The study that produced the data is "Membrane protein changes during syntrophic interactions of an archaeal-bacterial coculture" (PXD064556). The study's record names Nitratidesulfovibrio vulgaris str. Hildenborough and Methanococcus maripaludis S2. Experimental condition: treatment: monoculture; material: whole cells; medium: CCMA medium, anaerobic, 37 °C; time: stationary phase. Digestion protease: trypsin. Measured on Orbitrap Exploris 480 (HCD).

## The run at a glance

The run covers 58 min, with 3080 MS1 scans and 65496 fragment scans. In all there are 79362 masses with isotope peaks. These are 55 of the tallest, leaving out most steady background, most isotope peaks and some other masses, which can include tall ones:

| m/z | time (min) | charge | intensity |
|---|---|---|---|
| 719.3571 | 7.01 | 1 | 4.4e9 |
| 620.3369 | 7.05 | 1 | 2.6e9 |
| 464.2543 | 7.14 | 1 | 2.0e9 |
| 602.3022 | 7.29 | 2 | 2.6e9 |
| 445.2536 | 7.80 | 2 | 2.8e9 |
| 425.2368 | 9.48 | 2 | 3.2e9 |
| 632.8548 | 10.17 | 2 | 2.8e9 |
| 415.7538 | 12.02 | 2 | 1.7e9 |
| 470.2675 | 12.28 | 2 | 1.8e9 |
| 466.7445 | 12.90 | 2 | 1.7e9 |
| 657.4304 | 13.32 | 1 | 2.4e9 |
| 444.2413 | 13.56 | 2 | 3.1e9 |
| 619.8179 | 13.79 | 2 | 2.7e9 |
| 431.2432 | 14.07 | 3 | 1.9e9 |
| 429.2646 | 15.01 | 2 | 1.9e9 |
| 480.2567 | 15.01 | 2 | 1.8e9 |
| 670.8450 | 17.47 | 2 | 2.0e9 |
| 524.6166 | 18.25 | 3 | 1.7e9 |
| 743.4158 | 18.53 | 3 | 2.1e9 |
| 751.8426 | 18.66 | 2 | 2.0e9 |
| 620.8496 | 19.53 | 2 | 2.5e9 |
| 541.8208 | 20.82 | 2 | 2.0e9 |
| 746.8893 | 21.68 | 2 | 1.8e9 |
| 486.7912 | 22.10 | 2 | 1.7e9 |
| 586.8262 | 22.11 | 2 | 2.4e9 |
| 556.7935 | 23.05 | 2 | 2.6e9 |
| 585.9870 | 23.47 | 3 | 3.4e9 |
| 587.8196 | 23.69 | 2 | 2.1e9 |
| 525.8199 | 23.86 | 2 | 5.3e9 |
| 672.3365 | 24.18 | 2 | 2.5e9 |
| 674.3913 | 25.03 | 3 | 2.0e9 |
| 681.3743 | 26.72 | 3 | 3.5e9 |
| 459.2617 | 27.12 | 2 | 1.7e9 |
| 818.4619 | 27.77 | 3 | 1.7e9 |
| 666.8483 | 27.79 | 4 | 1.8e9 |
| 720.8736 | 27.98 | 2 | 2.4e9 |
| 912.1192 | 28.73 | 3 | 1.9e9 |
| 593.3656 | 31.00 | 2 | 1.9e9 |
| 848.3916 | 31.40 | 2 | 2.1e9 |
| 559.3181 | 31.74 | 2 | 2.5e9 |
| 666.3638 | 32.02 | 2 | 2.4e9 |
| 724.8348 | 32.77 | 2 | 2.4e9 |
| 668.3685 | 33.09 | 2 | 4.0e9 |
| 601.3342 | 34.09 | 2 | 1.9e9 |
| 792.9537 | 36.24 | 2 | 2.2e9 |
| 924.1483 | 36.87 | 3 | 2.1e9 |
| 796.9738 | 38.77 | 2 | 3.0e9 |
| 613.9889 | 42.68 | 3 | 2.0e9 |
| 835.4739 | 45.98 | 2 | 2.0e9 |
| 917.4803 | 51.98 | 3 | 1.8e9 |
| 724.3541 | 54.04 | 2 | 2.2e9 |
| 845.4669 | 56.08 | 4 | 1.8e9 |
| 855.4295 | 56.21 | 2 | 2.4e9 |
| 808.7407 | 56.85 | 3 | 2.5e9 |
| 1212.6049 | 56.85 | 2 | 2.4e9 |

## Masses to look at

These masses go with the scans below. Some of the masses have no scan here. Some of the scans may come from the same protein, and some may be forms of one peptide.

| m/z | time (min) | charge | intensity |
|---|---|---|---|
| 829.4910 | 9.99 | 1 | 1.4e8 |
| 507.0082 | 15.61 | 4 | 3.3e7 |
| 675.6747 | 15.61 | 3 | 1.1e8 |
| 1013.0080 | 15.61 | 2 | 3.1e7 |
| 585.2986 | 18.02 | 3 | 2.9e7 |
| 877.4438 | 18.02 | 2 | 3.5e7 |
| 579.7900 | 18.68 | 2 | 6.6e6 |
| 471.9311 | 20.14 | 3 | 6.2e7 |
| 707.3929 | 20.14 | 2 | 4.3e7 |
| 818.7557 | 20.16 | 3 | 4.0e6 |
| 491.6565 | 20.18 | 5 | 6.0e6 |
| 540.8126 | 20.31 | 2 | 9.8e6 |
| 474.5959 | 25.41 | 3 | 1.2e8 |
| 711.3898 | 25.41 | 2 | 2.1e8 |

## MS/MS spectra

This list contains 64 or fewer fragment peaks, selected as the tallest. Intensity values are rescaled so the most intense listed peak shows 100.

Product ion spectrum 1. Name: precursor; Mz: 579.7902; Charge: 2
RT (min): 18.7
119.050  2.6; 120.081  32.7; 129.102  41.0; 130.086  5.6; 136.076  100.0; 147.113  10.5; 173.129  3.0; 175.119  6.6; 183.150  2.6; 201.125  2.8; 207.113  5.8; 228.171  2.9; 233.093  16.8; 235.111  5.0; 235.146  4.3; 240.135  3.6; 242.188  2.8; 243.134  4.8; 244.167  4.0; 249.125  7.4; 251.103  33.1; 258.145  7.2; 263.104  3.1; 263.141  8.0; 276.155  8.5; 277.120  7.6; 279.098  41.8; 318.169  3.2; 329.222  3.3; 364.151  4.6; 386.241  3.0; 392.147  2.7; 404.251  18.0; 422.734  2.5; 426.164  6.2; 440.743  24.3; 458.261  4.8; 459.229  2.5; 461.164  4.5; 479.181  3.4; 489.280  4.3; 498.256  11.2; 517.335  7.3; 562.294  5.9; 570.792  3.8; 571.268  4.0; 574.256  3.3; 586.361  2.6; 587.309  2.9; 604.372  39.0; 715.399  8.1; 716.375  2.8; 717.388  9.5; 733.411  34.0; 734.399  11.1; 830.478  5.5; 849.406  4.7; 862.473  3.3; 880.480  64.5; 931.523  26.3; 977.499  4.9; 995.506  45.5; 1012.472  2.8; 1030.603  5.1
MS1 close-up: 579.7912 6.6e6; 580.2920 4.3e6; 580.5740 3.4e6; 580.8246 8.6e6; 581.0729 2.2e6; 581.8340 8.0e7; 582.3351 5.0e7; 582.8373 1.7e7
Assignment: YDFESIKEK (confident, 99%)
Annotation: 136.076 [imm Y], 880.480 [y7], 995.506 [y8], 279.098 [b2], 129.102 [y1-H2O], 604.372 [y5], 733.411 [y6], 251.103 [a2], 120.081 [imm F], 440.743 [y7++], 404.251 [y3], 498.256 [y8++], 147.113 [y1], 276.155 [y2], 715.399 [y6-H2O], 277.120 [int(FE)], 249.125 [int(FE-CO)], 517.335 [y4], 258.145 [y2-H2O], 426.164 [b3], 130.086 [y1-NH3], 977.499 [y8-H2O], 458.261 [int(ESIK)], 364.151 [int(FES)], 479.181 [int(DFES)], 329.222 [int(SIK)], 862.473 [y7-H2O], 263.104 [int(DF)], 173.129 [int(SI-CO)], 386.241 [y3-H2O], 201.125 [int(SI)], 242.188 [int(IK)], 1012.472 [b8], 392.147 [int(DFE)], 586.361 [y5-H2O]

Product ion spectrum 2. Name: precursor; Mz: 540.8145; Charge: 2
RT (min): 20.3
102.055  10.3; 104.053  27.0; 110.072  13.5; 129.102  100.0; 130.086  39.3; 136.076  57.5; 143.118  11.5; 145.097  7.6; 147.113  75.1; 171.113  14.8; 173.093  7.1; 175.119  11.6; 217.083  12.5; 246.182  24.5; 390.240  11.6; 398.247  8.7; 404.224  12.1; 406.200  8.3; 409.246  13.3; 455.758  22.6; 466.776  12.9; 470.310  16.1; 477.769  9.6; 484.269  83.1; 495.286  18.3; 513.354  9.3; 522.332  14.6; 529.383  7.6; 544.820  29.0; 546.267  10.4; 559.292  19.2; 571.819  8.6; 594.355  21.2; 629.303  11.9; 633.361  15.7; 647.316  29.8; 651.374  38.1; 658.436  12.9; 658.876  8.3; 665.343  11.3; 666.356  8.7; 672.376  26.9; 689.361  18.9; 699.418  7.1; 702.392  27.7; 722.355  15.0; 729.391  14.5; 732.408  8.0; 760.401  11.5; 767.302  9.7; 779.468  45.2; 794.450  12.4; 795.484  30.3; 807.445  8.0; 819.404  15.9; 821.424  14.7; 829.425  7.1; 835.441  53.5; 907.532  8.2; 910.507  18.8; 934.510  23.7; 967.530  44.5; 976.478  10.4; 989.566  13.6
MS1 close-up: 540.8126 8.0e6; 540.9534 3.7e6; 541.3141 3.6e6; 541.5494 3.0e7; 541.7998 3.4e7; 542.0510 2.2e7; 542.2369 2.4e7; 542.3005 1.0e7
Assignment: LGMKELYVK (confident, 99%)
Annotation: 129.102 [y1-H2O], 484.269 [y8++], 147.113 [y1], 136.076 [imm Y], 835.441 [b7], 779.468 [y6], 967.530 [y8], 130.086 [y1-NH3], 651.374 [y5], 104.053 [imm M], 672.376 [b6], 246.182 [y2], 934.510 [b8], 455.758 [y7++], 559.292 [b5], 910.507 [y7], 633.361 [y5-H2O], 171.113 [b2], 522.332 [y4], 409.246 [y3], 390.240 [y6++], 143.118 [a2], 102.055 [imm E], 406.200 [int(ELY)], 807.445 [a7]
Looks chimeric with: YRPETLSEVVGHHEIIKR/4 at m/z 541.55, with 175.119 [y1], 529.383 [y4], 546.267 [b4], 647.316 [b5], 760.401 [b6], 795.484 [y6], 976.478 [b8], 989.566 [y8]

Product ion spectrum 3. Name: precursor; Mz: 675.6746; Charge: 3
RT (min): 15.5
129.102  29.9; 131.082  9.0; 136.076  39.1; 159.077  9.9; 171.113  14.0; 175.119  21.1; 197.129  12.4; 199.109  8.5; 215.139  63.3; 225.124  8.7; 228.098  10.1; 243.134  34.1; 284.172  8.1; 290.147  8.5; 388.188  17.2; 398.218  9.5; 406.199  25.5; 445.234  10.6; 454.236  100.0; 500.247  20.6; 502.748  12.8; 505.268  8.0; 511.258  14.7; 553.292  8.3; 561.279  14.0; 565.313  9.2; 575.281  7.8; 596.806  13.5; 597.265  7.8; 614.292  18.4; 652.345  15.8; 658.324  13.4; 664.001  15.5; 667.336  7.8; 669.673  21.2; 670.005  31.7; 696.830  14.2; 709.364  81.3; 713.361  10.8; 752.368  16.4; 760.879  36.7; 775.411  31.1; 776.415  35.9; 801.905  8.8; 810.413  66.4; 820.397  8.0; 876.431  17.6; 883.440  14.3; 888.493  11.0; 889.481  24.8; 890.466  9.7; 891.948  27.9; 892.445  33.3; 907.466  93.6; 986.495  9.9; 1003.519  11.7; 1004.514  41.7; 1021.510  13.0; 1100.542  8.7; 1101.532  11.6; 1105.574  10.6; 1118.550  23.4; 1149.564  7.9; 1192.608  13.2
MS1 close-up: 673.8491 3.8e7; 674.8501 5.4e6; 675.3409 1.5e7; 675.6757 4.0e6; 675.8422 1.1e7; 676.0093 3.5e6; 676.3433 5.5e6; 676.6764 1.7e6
Assignment: ELYVKNEGANPTGSFKDR (confident, 99%)
Annotation: 454.236 [y8++], 907.466 [y8], 709.364 [y6], 810.413 [y7], 215.139 [a2], 1004.514 [b9], 136.076 [imm Y], 760.879 [y14++], 243.134 [b2], 892.445 [y16++ isotope], 670.005 [parent-NH3+++], 891.948 [y16++], 406.199 [b3], 1118.550 [b10], 669.673 [parent-H2O+++], 175.119 [y1], 388.188 [b3-H2O], 752.368 [y14-NH3++], 652.345 [y5], 511.258 [y9++], 883.440 [y16-NH3++], 696.830 [y13++], 171.113 [int(PT-CO)], 1021.510 [y9], 1101.532 [b10-NH3], 445.234 [y8-H2O++], 986.495 [b9-H2O], 565.313 [y4], 801.905 [y15-NH3++], 225.124 [b2-H2O], 1100.542 [b10-H2O], 199.109 [int(PT)], 290.147 [y2], 505.268 [b4], 1149.564 [y11], 575.281 [y11++]
Looks chimeric with: GTSTDITLYNHK/2 at m/z 675.34, with 159.077 [b2], 284.172 [y2], 398.218 [y3], 561.279 [y4], 775.411 [y6], 888.493 [y7], 1003.519 [y8]

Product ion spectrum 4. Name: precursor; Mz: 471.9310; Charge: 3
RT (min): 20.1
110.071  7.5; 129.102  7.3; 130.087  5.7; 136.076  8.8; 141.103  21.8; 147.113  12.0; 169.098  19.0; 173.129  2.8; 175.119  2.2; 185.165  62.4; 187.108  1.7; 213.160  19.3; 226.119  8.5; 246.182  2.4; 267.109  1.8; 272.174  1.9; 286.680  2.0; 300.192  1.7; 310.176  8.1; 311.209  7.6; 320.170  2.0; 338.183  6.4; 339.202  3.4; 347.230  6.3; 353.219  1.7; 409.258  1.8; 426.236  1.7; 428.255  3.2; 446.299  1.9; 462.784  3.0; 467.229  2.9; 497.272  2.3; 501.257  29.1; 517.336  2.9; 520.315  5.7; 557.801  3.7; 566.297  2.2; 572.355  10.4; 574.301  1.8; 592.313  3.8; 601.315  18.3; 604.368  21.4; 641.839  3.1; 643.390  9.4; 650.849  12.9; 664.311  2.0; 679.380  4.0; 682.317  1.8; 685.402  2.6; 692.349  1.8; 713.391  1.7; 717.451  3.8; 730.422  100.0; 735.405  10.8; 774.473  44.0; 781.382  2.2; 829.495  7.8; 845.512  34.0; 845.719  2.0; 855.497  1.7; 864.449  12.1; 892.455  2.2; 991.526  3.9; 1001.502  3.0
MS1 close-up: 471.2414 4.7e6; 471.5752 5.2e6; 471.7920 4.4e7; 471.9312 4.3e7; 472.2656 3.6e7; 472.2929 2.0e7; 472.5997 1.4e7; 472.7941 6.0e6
Assignment: IVSLHEGGTPLYK (confident, 99%)
Annotation: 185.165 [a2], 501.257 [y9++], 213.160 [b2], 601.315 [y11++], 650.849 [y12++], 864.449 [y8], 147.113 [y1], 735.405 [y7], 136.076 [imm Y], 310.176 [y2], 110.071 [imm H], 129.102 [y1-H2O], 338.183 [int(SLH)], 130.087 [y1-NH3], 520.315 [y4], 679.380 [b6], 991.526 [b10], 592.313 [y11-H2O++], 557.801 [y10++], 641.839 [y12-H2O++], 1001.502 [y9], 467.229 [int(SLHE)], 320.170 [int(SLH-H2O)], 300.192 [b3]

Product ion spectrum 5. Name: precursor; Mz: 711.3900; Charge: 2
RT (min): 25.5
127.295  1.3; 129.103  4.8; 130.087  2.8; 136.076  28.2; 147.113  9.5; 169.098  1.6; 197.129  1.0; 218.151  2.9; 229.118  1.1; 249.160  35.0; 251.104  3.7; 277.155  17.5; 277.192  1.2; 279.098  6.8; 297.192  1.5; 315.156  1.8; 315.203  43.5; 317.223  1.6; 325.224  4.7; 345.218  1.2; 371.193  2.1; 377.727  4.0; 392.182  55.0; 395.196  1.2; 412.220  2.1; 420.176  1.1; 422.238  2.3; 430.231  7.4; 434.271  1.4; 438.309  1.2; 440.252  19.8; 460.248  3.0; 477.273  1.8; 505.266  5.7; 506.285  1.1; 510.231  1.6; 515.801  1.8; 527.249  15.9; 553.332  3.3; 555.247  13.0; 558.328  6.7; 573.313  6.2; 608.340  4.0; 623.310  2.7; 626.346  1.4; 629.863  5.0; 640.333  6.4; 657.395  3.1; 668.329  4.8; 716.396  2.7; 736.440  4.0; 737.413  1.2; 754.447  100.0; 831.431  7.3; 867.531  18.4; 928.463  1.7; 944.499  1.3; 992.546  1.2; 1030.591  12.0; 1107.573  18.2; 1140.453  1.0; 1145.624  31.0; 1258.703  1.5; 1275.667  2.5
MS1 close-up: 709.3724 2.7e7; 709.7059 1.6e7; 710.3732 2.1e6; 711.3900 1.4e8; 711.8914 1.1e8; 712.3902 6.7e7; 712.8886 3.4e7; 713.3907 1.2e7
Assignment: YLDYLPVKDPAK (confident, 99%)
Annotation: 754.447 [y7], 392.182 [b3], 315.203 [y3], 249.160 [a2], 1145.624 [y10], 136.076 [imm Y], 440.252 [int(PVKD)], 867.531 [y8], 1107.573 [b9], 277.155 [b2], 527.249 [a4], 555.247 [b4], 1030.591 [y9], 147.113 [y1], 430.231 [y4], 279.098 [int(DY)], 558.328 [y5], 640.333 [a5], 573.313 [y10++], 505.266 [int(LDYL)], 629.863 [y11++], 129.103 [y1-H2O], 668.329 [b5], 325.224 [int(PVK)], 608.340 [int(PVKDPA)], 377.727 [y7++], 736.440 [y7-H2O], 251.104 [int(DY-CO)], 657.395 [y6], 218.151 [y2], 130.087 [y1-NH3], 1275.667 [b11], 412.220 [y4-H2O], 515.801 [y9++], 169.098 [int(PA)], 297.192 [y3-H2O], 1258.703 [y11], 434.271 [y8++], 992.546 [b8], 438.309 [int(LPVK)], 737.413 [y7-NH3], 229.118 [int(LD)], 197.129 [int(PV)]

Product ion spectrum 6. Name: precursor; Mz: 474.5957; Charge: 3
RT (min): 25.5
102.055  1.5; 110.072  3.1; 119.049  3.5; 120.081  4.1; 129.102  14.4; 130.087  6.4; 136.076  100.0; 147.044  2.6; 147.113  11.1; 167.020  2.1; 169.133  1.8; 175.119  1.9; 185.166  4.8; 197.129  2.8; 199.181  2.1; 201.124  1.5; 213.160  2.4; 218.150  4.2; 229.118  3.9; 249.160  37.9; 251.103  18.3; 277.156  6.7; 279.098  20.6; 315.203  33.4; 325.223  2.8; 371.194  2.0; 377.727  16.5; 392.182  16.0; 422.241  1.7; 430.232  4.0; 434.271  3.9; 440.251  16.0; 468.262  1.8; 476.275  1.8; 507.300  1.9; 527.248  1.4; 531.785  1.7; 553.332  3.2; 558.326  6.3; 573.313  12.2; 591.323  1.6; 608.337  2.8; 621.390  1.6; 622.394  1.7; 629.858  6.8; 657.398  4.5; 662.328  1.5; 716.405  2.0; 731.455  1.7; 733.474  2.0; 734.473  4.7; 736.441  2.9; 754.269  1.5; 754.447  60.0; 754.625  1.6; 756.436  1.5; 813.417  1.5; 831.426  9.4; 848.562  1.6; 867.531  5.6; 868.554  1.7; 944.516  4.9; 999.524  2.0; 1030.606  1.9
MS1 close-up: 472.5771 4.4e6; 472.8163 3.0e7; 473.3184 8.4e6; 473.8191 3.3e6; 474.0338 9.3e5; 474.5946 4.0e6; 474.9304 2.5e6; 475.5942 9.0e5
Same neutral mass as scan 5, in a different charge state and at about the same time. Shared peaks include that scan's y6, y7, y7++, y8, y8++, y9, y10++ and y11++.
Assignment: YLDYLPVKDPAK (confident, 99%)
Annotation: 136.076 [imm Y], 754.447 [y7], 249.160 [a2], 315.203 [y3], 279.098 [int(DY)], 251.103 [int(DY-CO)], 377.727 [y7++], 392.182 [b3], 440.251 [int(PVKD)], 129.102 [y1-H2O], 573.313 [y10++], 147.113 [y1], 629.858 [y11++], 277.156 [b2], 130.087 [y1-NH3], 558.326 [y5], 867.531 [y8], 657.398 [y6], 218.150 [y2], 430.232 [y4], 229.118 [int(LD)], 434.271 [y8++], 736.441 [y7-H2O], 325.223 [int(PVK)], 608.337 [int(PVKDPA)], 197.129 [int(PV)], 1030.606 [y9], 169.133 [int(PV-CO)], 201.124 [y2-NH3]

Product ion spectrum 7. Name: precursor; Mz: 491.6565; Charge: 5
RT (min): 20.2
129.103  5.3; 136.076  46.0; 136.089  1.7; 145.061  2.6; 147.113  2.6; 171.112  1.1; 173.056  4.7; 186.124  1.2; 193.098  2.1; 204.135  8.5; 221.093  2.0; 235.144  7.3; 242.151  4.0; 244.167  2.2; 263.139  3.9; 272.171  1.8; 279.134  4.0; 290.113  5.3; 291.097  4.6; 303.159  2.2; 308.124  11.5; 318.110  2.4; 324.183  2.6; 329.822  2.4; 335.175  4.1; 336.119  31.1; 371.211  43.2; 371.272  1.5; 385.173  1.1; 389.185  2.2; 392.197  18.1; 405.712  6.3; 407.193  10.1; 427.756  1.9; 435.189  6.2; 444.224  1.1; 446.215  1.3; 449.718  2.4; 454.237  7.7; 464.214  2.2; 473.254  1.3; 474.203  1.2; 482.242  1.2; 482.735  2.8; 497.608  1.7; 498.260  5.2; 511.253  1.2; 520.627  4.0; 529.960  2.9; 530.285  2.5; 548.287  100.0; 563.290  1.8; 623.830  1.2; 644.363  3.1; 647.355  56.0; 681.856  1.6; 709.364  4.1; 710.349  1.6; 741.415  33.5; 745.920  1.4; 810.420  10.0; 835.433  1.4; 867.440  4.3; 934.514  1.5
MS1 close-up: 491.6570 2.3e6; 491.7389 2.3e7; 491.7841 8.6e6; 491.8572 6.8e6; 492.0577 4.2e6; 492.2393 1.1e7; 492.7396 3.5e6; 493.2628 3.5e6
Relative to scan 3, the neutral mass is about 429.24 Da heavier. Recurring here: that scan's y6, y7, y8++ and y9++. Moved by the same mass: that scan's b3 to 835.433 (b7 here), b4 to 934.514 (b8 here).
Assignment: LGMKELYVKNEGANPTGSFKDR (probable, 90%)
Annotation: 548.287 [y4-NH3], 136.076 [imm Y], 810.420 [y7], 454.237 [y8++], 405.712 [y7++], 709.364 [y6], 389.185 [int(MKE)], 303.159 [y8+++], 681.856 [b12++], 934.514 [b8], 835.433 [b7], 511.253 [y9++], 171.112 [b2]

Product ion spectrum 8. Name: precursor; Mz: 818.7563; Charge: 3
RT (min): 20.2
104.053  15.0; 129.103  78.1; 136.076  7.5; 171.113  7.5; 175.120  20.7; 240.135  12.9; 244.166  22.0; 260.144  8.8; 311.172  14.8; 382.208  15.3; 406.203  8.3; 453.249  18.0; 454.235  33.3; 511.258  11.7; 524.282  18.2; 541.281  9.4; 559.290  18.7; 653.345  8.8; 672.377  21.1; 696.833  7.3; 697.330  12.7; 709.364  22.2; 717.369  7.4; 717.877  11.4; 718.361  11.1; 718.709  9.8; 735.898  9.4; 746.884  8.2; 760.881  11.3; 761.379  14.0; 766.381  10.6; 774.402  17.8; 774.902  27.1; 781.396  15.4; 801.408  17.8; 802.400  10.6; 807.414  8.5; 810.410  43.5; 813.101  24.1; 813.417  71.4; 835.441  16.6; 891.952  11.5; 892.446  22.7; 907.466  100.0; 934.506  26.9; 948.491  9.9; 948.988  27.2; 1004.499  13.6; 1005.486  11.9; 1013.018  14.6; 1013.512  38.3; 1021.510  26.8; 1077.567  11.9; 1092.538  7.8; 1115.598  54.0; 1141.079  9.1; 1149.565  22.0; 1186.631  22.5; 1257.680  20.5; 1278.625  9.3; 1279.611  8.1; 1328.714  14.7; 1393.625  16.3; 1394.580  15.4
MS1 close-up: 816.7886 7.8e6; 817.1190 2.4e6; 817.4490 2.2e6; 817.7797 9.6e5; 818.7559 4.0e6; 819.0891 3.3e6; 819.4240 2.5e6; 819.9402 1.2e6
Same neutral mass as scan 7, in a different charge state and at about the same time. The peaks in common include scan 7's b2, b7, b8, y6, y7, y8++ and y9++.
Assignment: LGMKELYVKNEGANPTGSFKDR (confident, 99%)
Annotation: 907.466 [y8], 810.410 [y7], 454.235 [y8++], 774.902 [b14++ isotope], 934.506 [b8], 1021.510 [y9], 892.446 [y16++ isotope], 709.364 [y6], 1149.565 [y11], 672.377 [b6], 175.120 [y1], 559.290 [b5], 801.408 [y15-H2O++], 774.402 [b14++], 835.441 [b7], 104.053 [imm M], 1013.018 [y18++], 761.379 [y14++ isotope], 1004.499 [y9-NH3], 511.258 [y9++], 891.952 [y16++], 717.877 [b13++ isotope], 760.881 [y14++], 948.491 [y17++], 541.281 [b5-H2O], 1278.625 [y12], 260.144 [int(MK)], 653.345 [b11++], 1092.538 [y10], 136.076 [imm Y], 171.113 [b2], 717.369 [b13++], 696.833 [y13++]

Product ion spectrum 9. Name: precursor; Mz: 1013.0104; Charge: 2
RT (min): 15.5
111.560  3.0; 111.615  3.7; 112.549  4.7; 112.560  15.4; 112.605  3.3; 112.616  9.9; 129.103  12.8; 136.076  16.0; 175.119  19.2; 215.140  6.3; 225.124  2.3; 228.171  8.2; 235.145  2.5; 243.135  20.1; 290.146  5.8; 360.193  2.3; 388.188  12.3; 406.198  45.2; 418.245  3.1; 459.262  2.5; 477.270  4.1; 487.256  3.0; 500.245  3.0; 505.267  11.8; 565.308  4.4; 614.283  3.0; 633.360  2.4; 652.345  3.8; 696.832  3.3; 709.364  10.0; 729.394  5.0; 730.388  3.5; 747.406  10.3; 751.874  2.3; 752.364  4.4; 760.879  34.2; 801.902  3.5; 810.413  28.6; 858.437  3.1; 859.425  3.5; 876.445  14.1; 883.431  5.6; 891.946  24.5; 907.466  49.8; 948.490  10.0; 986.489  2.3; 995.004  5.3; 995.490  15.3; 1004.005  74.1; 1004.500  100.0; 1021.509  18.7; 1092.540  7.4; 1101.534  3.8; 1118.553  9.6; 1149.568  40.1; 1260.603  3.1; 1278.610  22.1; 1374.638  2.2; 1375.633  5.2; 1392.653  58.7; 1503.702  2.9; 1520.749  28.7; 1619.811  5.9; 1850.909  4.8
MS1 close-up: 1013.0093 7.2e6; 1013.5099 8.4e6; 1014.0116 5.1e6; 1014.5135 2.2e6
Same neutral mass as scan 3, at another charge and at about the same time. Shared peaks include that scan's y6, y7, y8, y9, y11, y13++, y14++ and y16++.
Assignment: ELYVKNEGANPTGSFKDR (confident, 99%)
Annotation: 1004.500 [b9], 1004.005 [parent-H2O++], 1392.653 [y13], 907.466 [y8], 406.198 [b3], 1149.568 [y11], 760.879 [y14++], 1520.749 [y14], 810.413 [y7], 891.946 [y16++], 1278.610 [y12], 243.135 [b2], 175.119 [y1], 1021.509 [y9], 136.076 [imm Y], 876.445 [b7], 388.188 [b3-H2O], 505.267 [b4], 747.406 [b6], 709.364 [y6], 948.490 [y17++], 1118.553 [b10], 228.171 [int(VK)], 1092.540 [y10], 215.140 [a2], 1619.811 [y15], 290.146 [y2], 883.431 [y16-NH3++], 1375.633 [y13-NH3], 729.394 [b6-H2O], 1850.909 [b17], 752.364 [y14-NH3++], 565.308 [y4], 477.270 [a4], 652.345 [y5], 859.425 [b7-NH3], 801.902 [y15-NH3++], 696.832 [y13++], 858.437 [b7-H2O], 1260.603 [y12-H2O], 418.245 [y3], 487.256 [b4-H2O], 633.360 [b5], 986.489 [b9-H2O], 225.124 [b2-H2O], 751.874 [y14-H2O++], 1374.638 [y13-H2O]

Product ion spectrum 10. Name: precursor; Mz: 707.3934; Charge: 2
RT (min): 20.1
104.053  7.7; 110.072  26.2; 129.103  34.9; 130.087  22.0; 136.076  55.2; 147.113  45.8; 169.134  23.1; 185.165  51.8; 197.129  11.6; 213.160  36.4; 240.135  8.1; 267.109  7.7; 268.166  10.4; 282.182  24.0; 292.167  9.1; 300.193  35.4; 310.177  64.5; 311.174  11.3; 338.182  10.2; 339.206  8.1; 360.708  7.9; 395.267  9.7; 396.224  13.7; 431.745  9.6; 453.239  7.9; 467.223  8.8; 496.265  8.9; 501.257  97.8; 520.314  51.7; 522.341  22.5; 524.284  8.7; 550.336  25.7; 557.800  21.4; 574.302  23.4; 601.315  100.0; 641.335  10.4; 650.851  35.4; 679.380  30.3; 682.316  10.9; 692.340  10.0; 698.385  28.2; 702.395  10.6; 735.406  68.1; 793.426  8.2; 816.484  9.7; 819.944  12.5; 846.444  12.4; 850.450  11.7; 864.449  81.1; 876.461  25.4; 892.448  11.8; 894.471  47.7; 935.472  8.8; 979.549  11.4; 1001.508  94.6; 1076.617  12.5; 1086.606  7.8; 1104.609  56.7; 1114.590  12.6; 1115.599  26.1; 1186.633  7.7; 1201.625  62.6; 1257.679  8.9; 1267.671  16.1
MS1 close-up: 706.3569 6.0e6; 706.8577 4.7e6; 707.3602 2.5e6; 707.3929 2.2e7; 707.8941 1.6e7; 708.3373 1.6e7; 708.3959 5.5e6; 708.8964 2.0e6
Same neutral mass as scan 4, at another charge and at about the same time. The peaks in common include scan 4's y4, y7, y8, y9, y9++, y10++, y11++ and y12++.
Assignment: IVSLHEGGTPLYK (confident, 99%)
Annotation: 601.315 [y11++], 501.257 [y9++], 1001.508 [y9], 864.449 [y8], 735.406 [y7], 310.177 [y2], 1201.625 [y11], 1104.609 [b11], 136.076 [imm Y], 185.165 [a2], 520.314 [y4], 894.471 [b9], 147.113 [y1], 213.160 [b2], 300.193 [b3], 650.851 [y12++], 129.103 [y1-H2O], 679.380 [b6], 698.385 [parent-H2O++], 110.072 [imm H], 550.336 [b5], 876.461 [b9-H2O], 282.182 [b3-H2O], 522.341 [a5], 130.087 [y1-NH3], 557.800 [y10++], 1267.671 [b12], 1114.590 [y10], 1076.617 [a11], 846.444 [y8-H2O], 338.182 [int(SLH)], 395.267 [b4-H2O], 292.167 [y2-H2O], 496.265 [b10++], 467.223 [int(SLHE)], 793.426 [b8], 1086.606 [b11-H2O], 267.109 [int(HE)]

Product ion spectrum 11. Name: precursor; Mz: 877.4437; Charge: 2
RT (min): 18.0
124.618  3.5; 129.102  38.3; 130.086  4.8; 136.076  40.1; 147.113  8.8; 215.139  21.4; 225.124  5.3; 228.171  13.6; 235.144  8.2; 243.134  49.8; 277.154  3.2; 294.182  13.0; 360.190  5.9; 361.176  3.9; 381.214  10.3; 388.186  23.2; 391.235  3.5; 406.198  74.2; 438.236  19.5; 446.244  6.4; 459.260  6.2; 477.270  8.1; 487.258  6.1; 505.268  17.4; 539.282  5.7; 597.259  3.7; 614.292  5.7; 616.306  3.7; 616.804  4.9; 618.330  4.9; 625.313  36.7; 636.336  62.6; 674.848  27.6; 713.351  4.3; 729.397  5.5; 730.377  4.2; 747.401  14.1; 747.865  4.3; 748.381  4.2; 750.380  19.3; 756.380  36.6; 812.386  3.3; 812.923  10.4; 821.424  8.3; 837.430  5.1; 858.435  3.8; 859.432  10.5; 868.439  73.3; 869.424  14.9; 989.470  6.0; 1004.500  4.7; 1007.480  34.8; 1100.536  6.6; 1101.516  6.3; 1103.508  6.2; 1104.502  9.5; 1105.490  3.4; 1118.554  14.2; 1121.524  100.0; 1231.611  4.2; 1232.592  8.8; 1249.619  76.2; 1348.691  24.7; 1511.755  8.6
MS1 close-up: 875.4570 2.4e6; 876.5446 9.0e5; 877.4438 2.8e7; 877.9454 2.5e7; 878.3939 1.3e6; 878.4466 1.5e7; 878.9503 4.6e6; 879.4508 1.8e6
Compared with scan 3, this peptide measures about 271.13 Da lighter. Shared peaks include that scan's b2, b3, b4, b9 and b10. Moved by the same mass: scan 3's y4 to 294.182 (y2 here), y5 to 381.214 (y3 here), y6 to 438.236 (y4 here), y7 to 539.282 (y5 here), y8 to 636.336 (y6 here).
Assignment: ELYVKNEGANPTGSFK (confident, 99%)
Annotation: 1121.524 [y11], 1249.619 [y12], 406.198 [b3], 868.439 [parent-H2O++], 636.336 [y6], 243.134 [b2], 136.076 [imm Y], 129.102 [y1-H2O], 625.313 [y12++], 756.380 [y14++], 1007.480 [y10], 674.848 [y13++], 1348.691 [y13], 388.186 [b3-H2O], 215.139 [a2], 438.236 [y4], 750.380 [y7], 505.268 [b4], 1118.554 [b10], 747.401 [b6], 228.171 [int(VK)], 294.182 [y2], 812.923 [y15++], 381.214 [y3], 1104.502 [y11-NH3], 147.113 [y1], 1232.592 [y12-NH3], 1511.755 [y14], 821.424 [y8], 477.270 [a4], 1100.536 [b10-H2O], 1101.516 [b10-NH3], 1103.508 [y11-H2O], 487.258 [b4-H2O], 989.470 [y10-H2O], 539.282 [y5], 729.397 [b6-H2O], 225.124 [b2-H2O], 616.804 [y12-NH3++], 618.330 [y6-H2O], 130.086 [y1-NH3], 1004.500 [b9], 747.865 [y14-NH3++], 730.377 [b6-NH3], 1231.611 [y12-H2O], 858.435 [b7-H2O], 616.306 [y12-H2O++], 391.235 [int(YVK)], 277.154 [y2-NH3]

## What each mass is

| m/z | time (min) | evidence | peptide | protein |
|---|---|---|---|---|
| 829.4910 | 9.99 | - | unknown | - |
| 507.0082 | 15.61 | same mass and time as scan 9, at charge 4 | ELYVKNEGANPTGSFKDR | thrC |
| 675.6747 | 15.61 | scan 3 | ELYVKNEGANPTGSFKDR | thrC |
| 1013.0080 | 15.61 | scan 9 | ELYVKNEGANPTGSFKDR | thrC |
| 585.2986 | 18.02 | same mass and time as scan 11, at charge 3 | ELYVKNEGANPTGSFK | thrC |
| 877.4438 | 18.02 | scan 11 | ELYVKNEGANPTGSFK | thrC |
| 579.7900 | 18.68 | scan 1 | YDFESIKEK | thrC |
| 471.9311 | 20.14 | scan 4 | IVSLHEGGTPLYK | thrC |
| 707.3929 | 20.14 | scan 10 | IVSLHEGGTPLYK | thrC |
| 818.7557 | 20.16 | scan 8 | LGMKELYVKNEGANPTGSFKDR | thrC |
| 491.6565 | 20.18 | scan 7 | LGMKELYVKNEGANPTGSFKDR | thrC |
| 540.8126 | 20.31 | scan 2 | LGMKELYVK | thrC |
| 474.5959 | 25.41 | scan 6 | YLDYLPVKDPAK | thrC |
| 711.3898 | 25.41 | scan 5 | YLDYLPVKDPAK | thrC |

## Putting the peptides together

- Scans 1, 2, 3, 4, 5, 6, 7, 8, 9, 10 and 11: 7 peptides of Threonine synthase (thrC, Q6M0Y3). These scans cover residues 31-39, 55-79 and 87-108 of its 404 residues.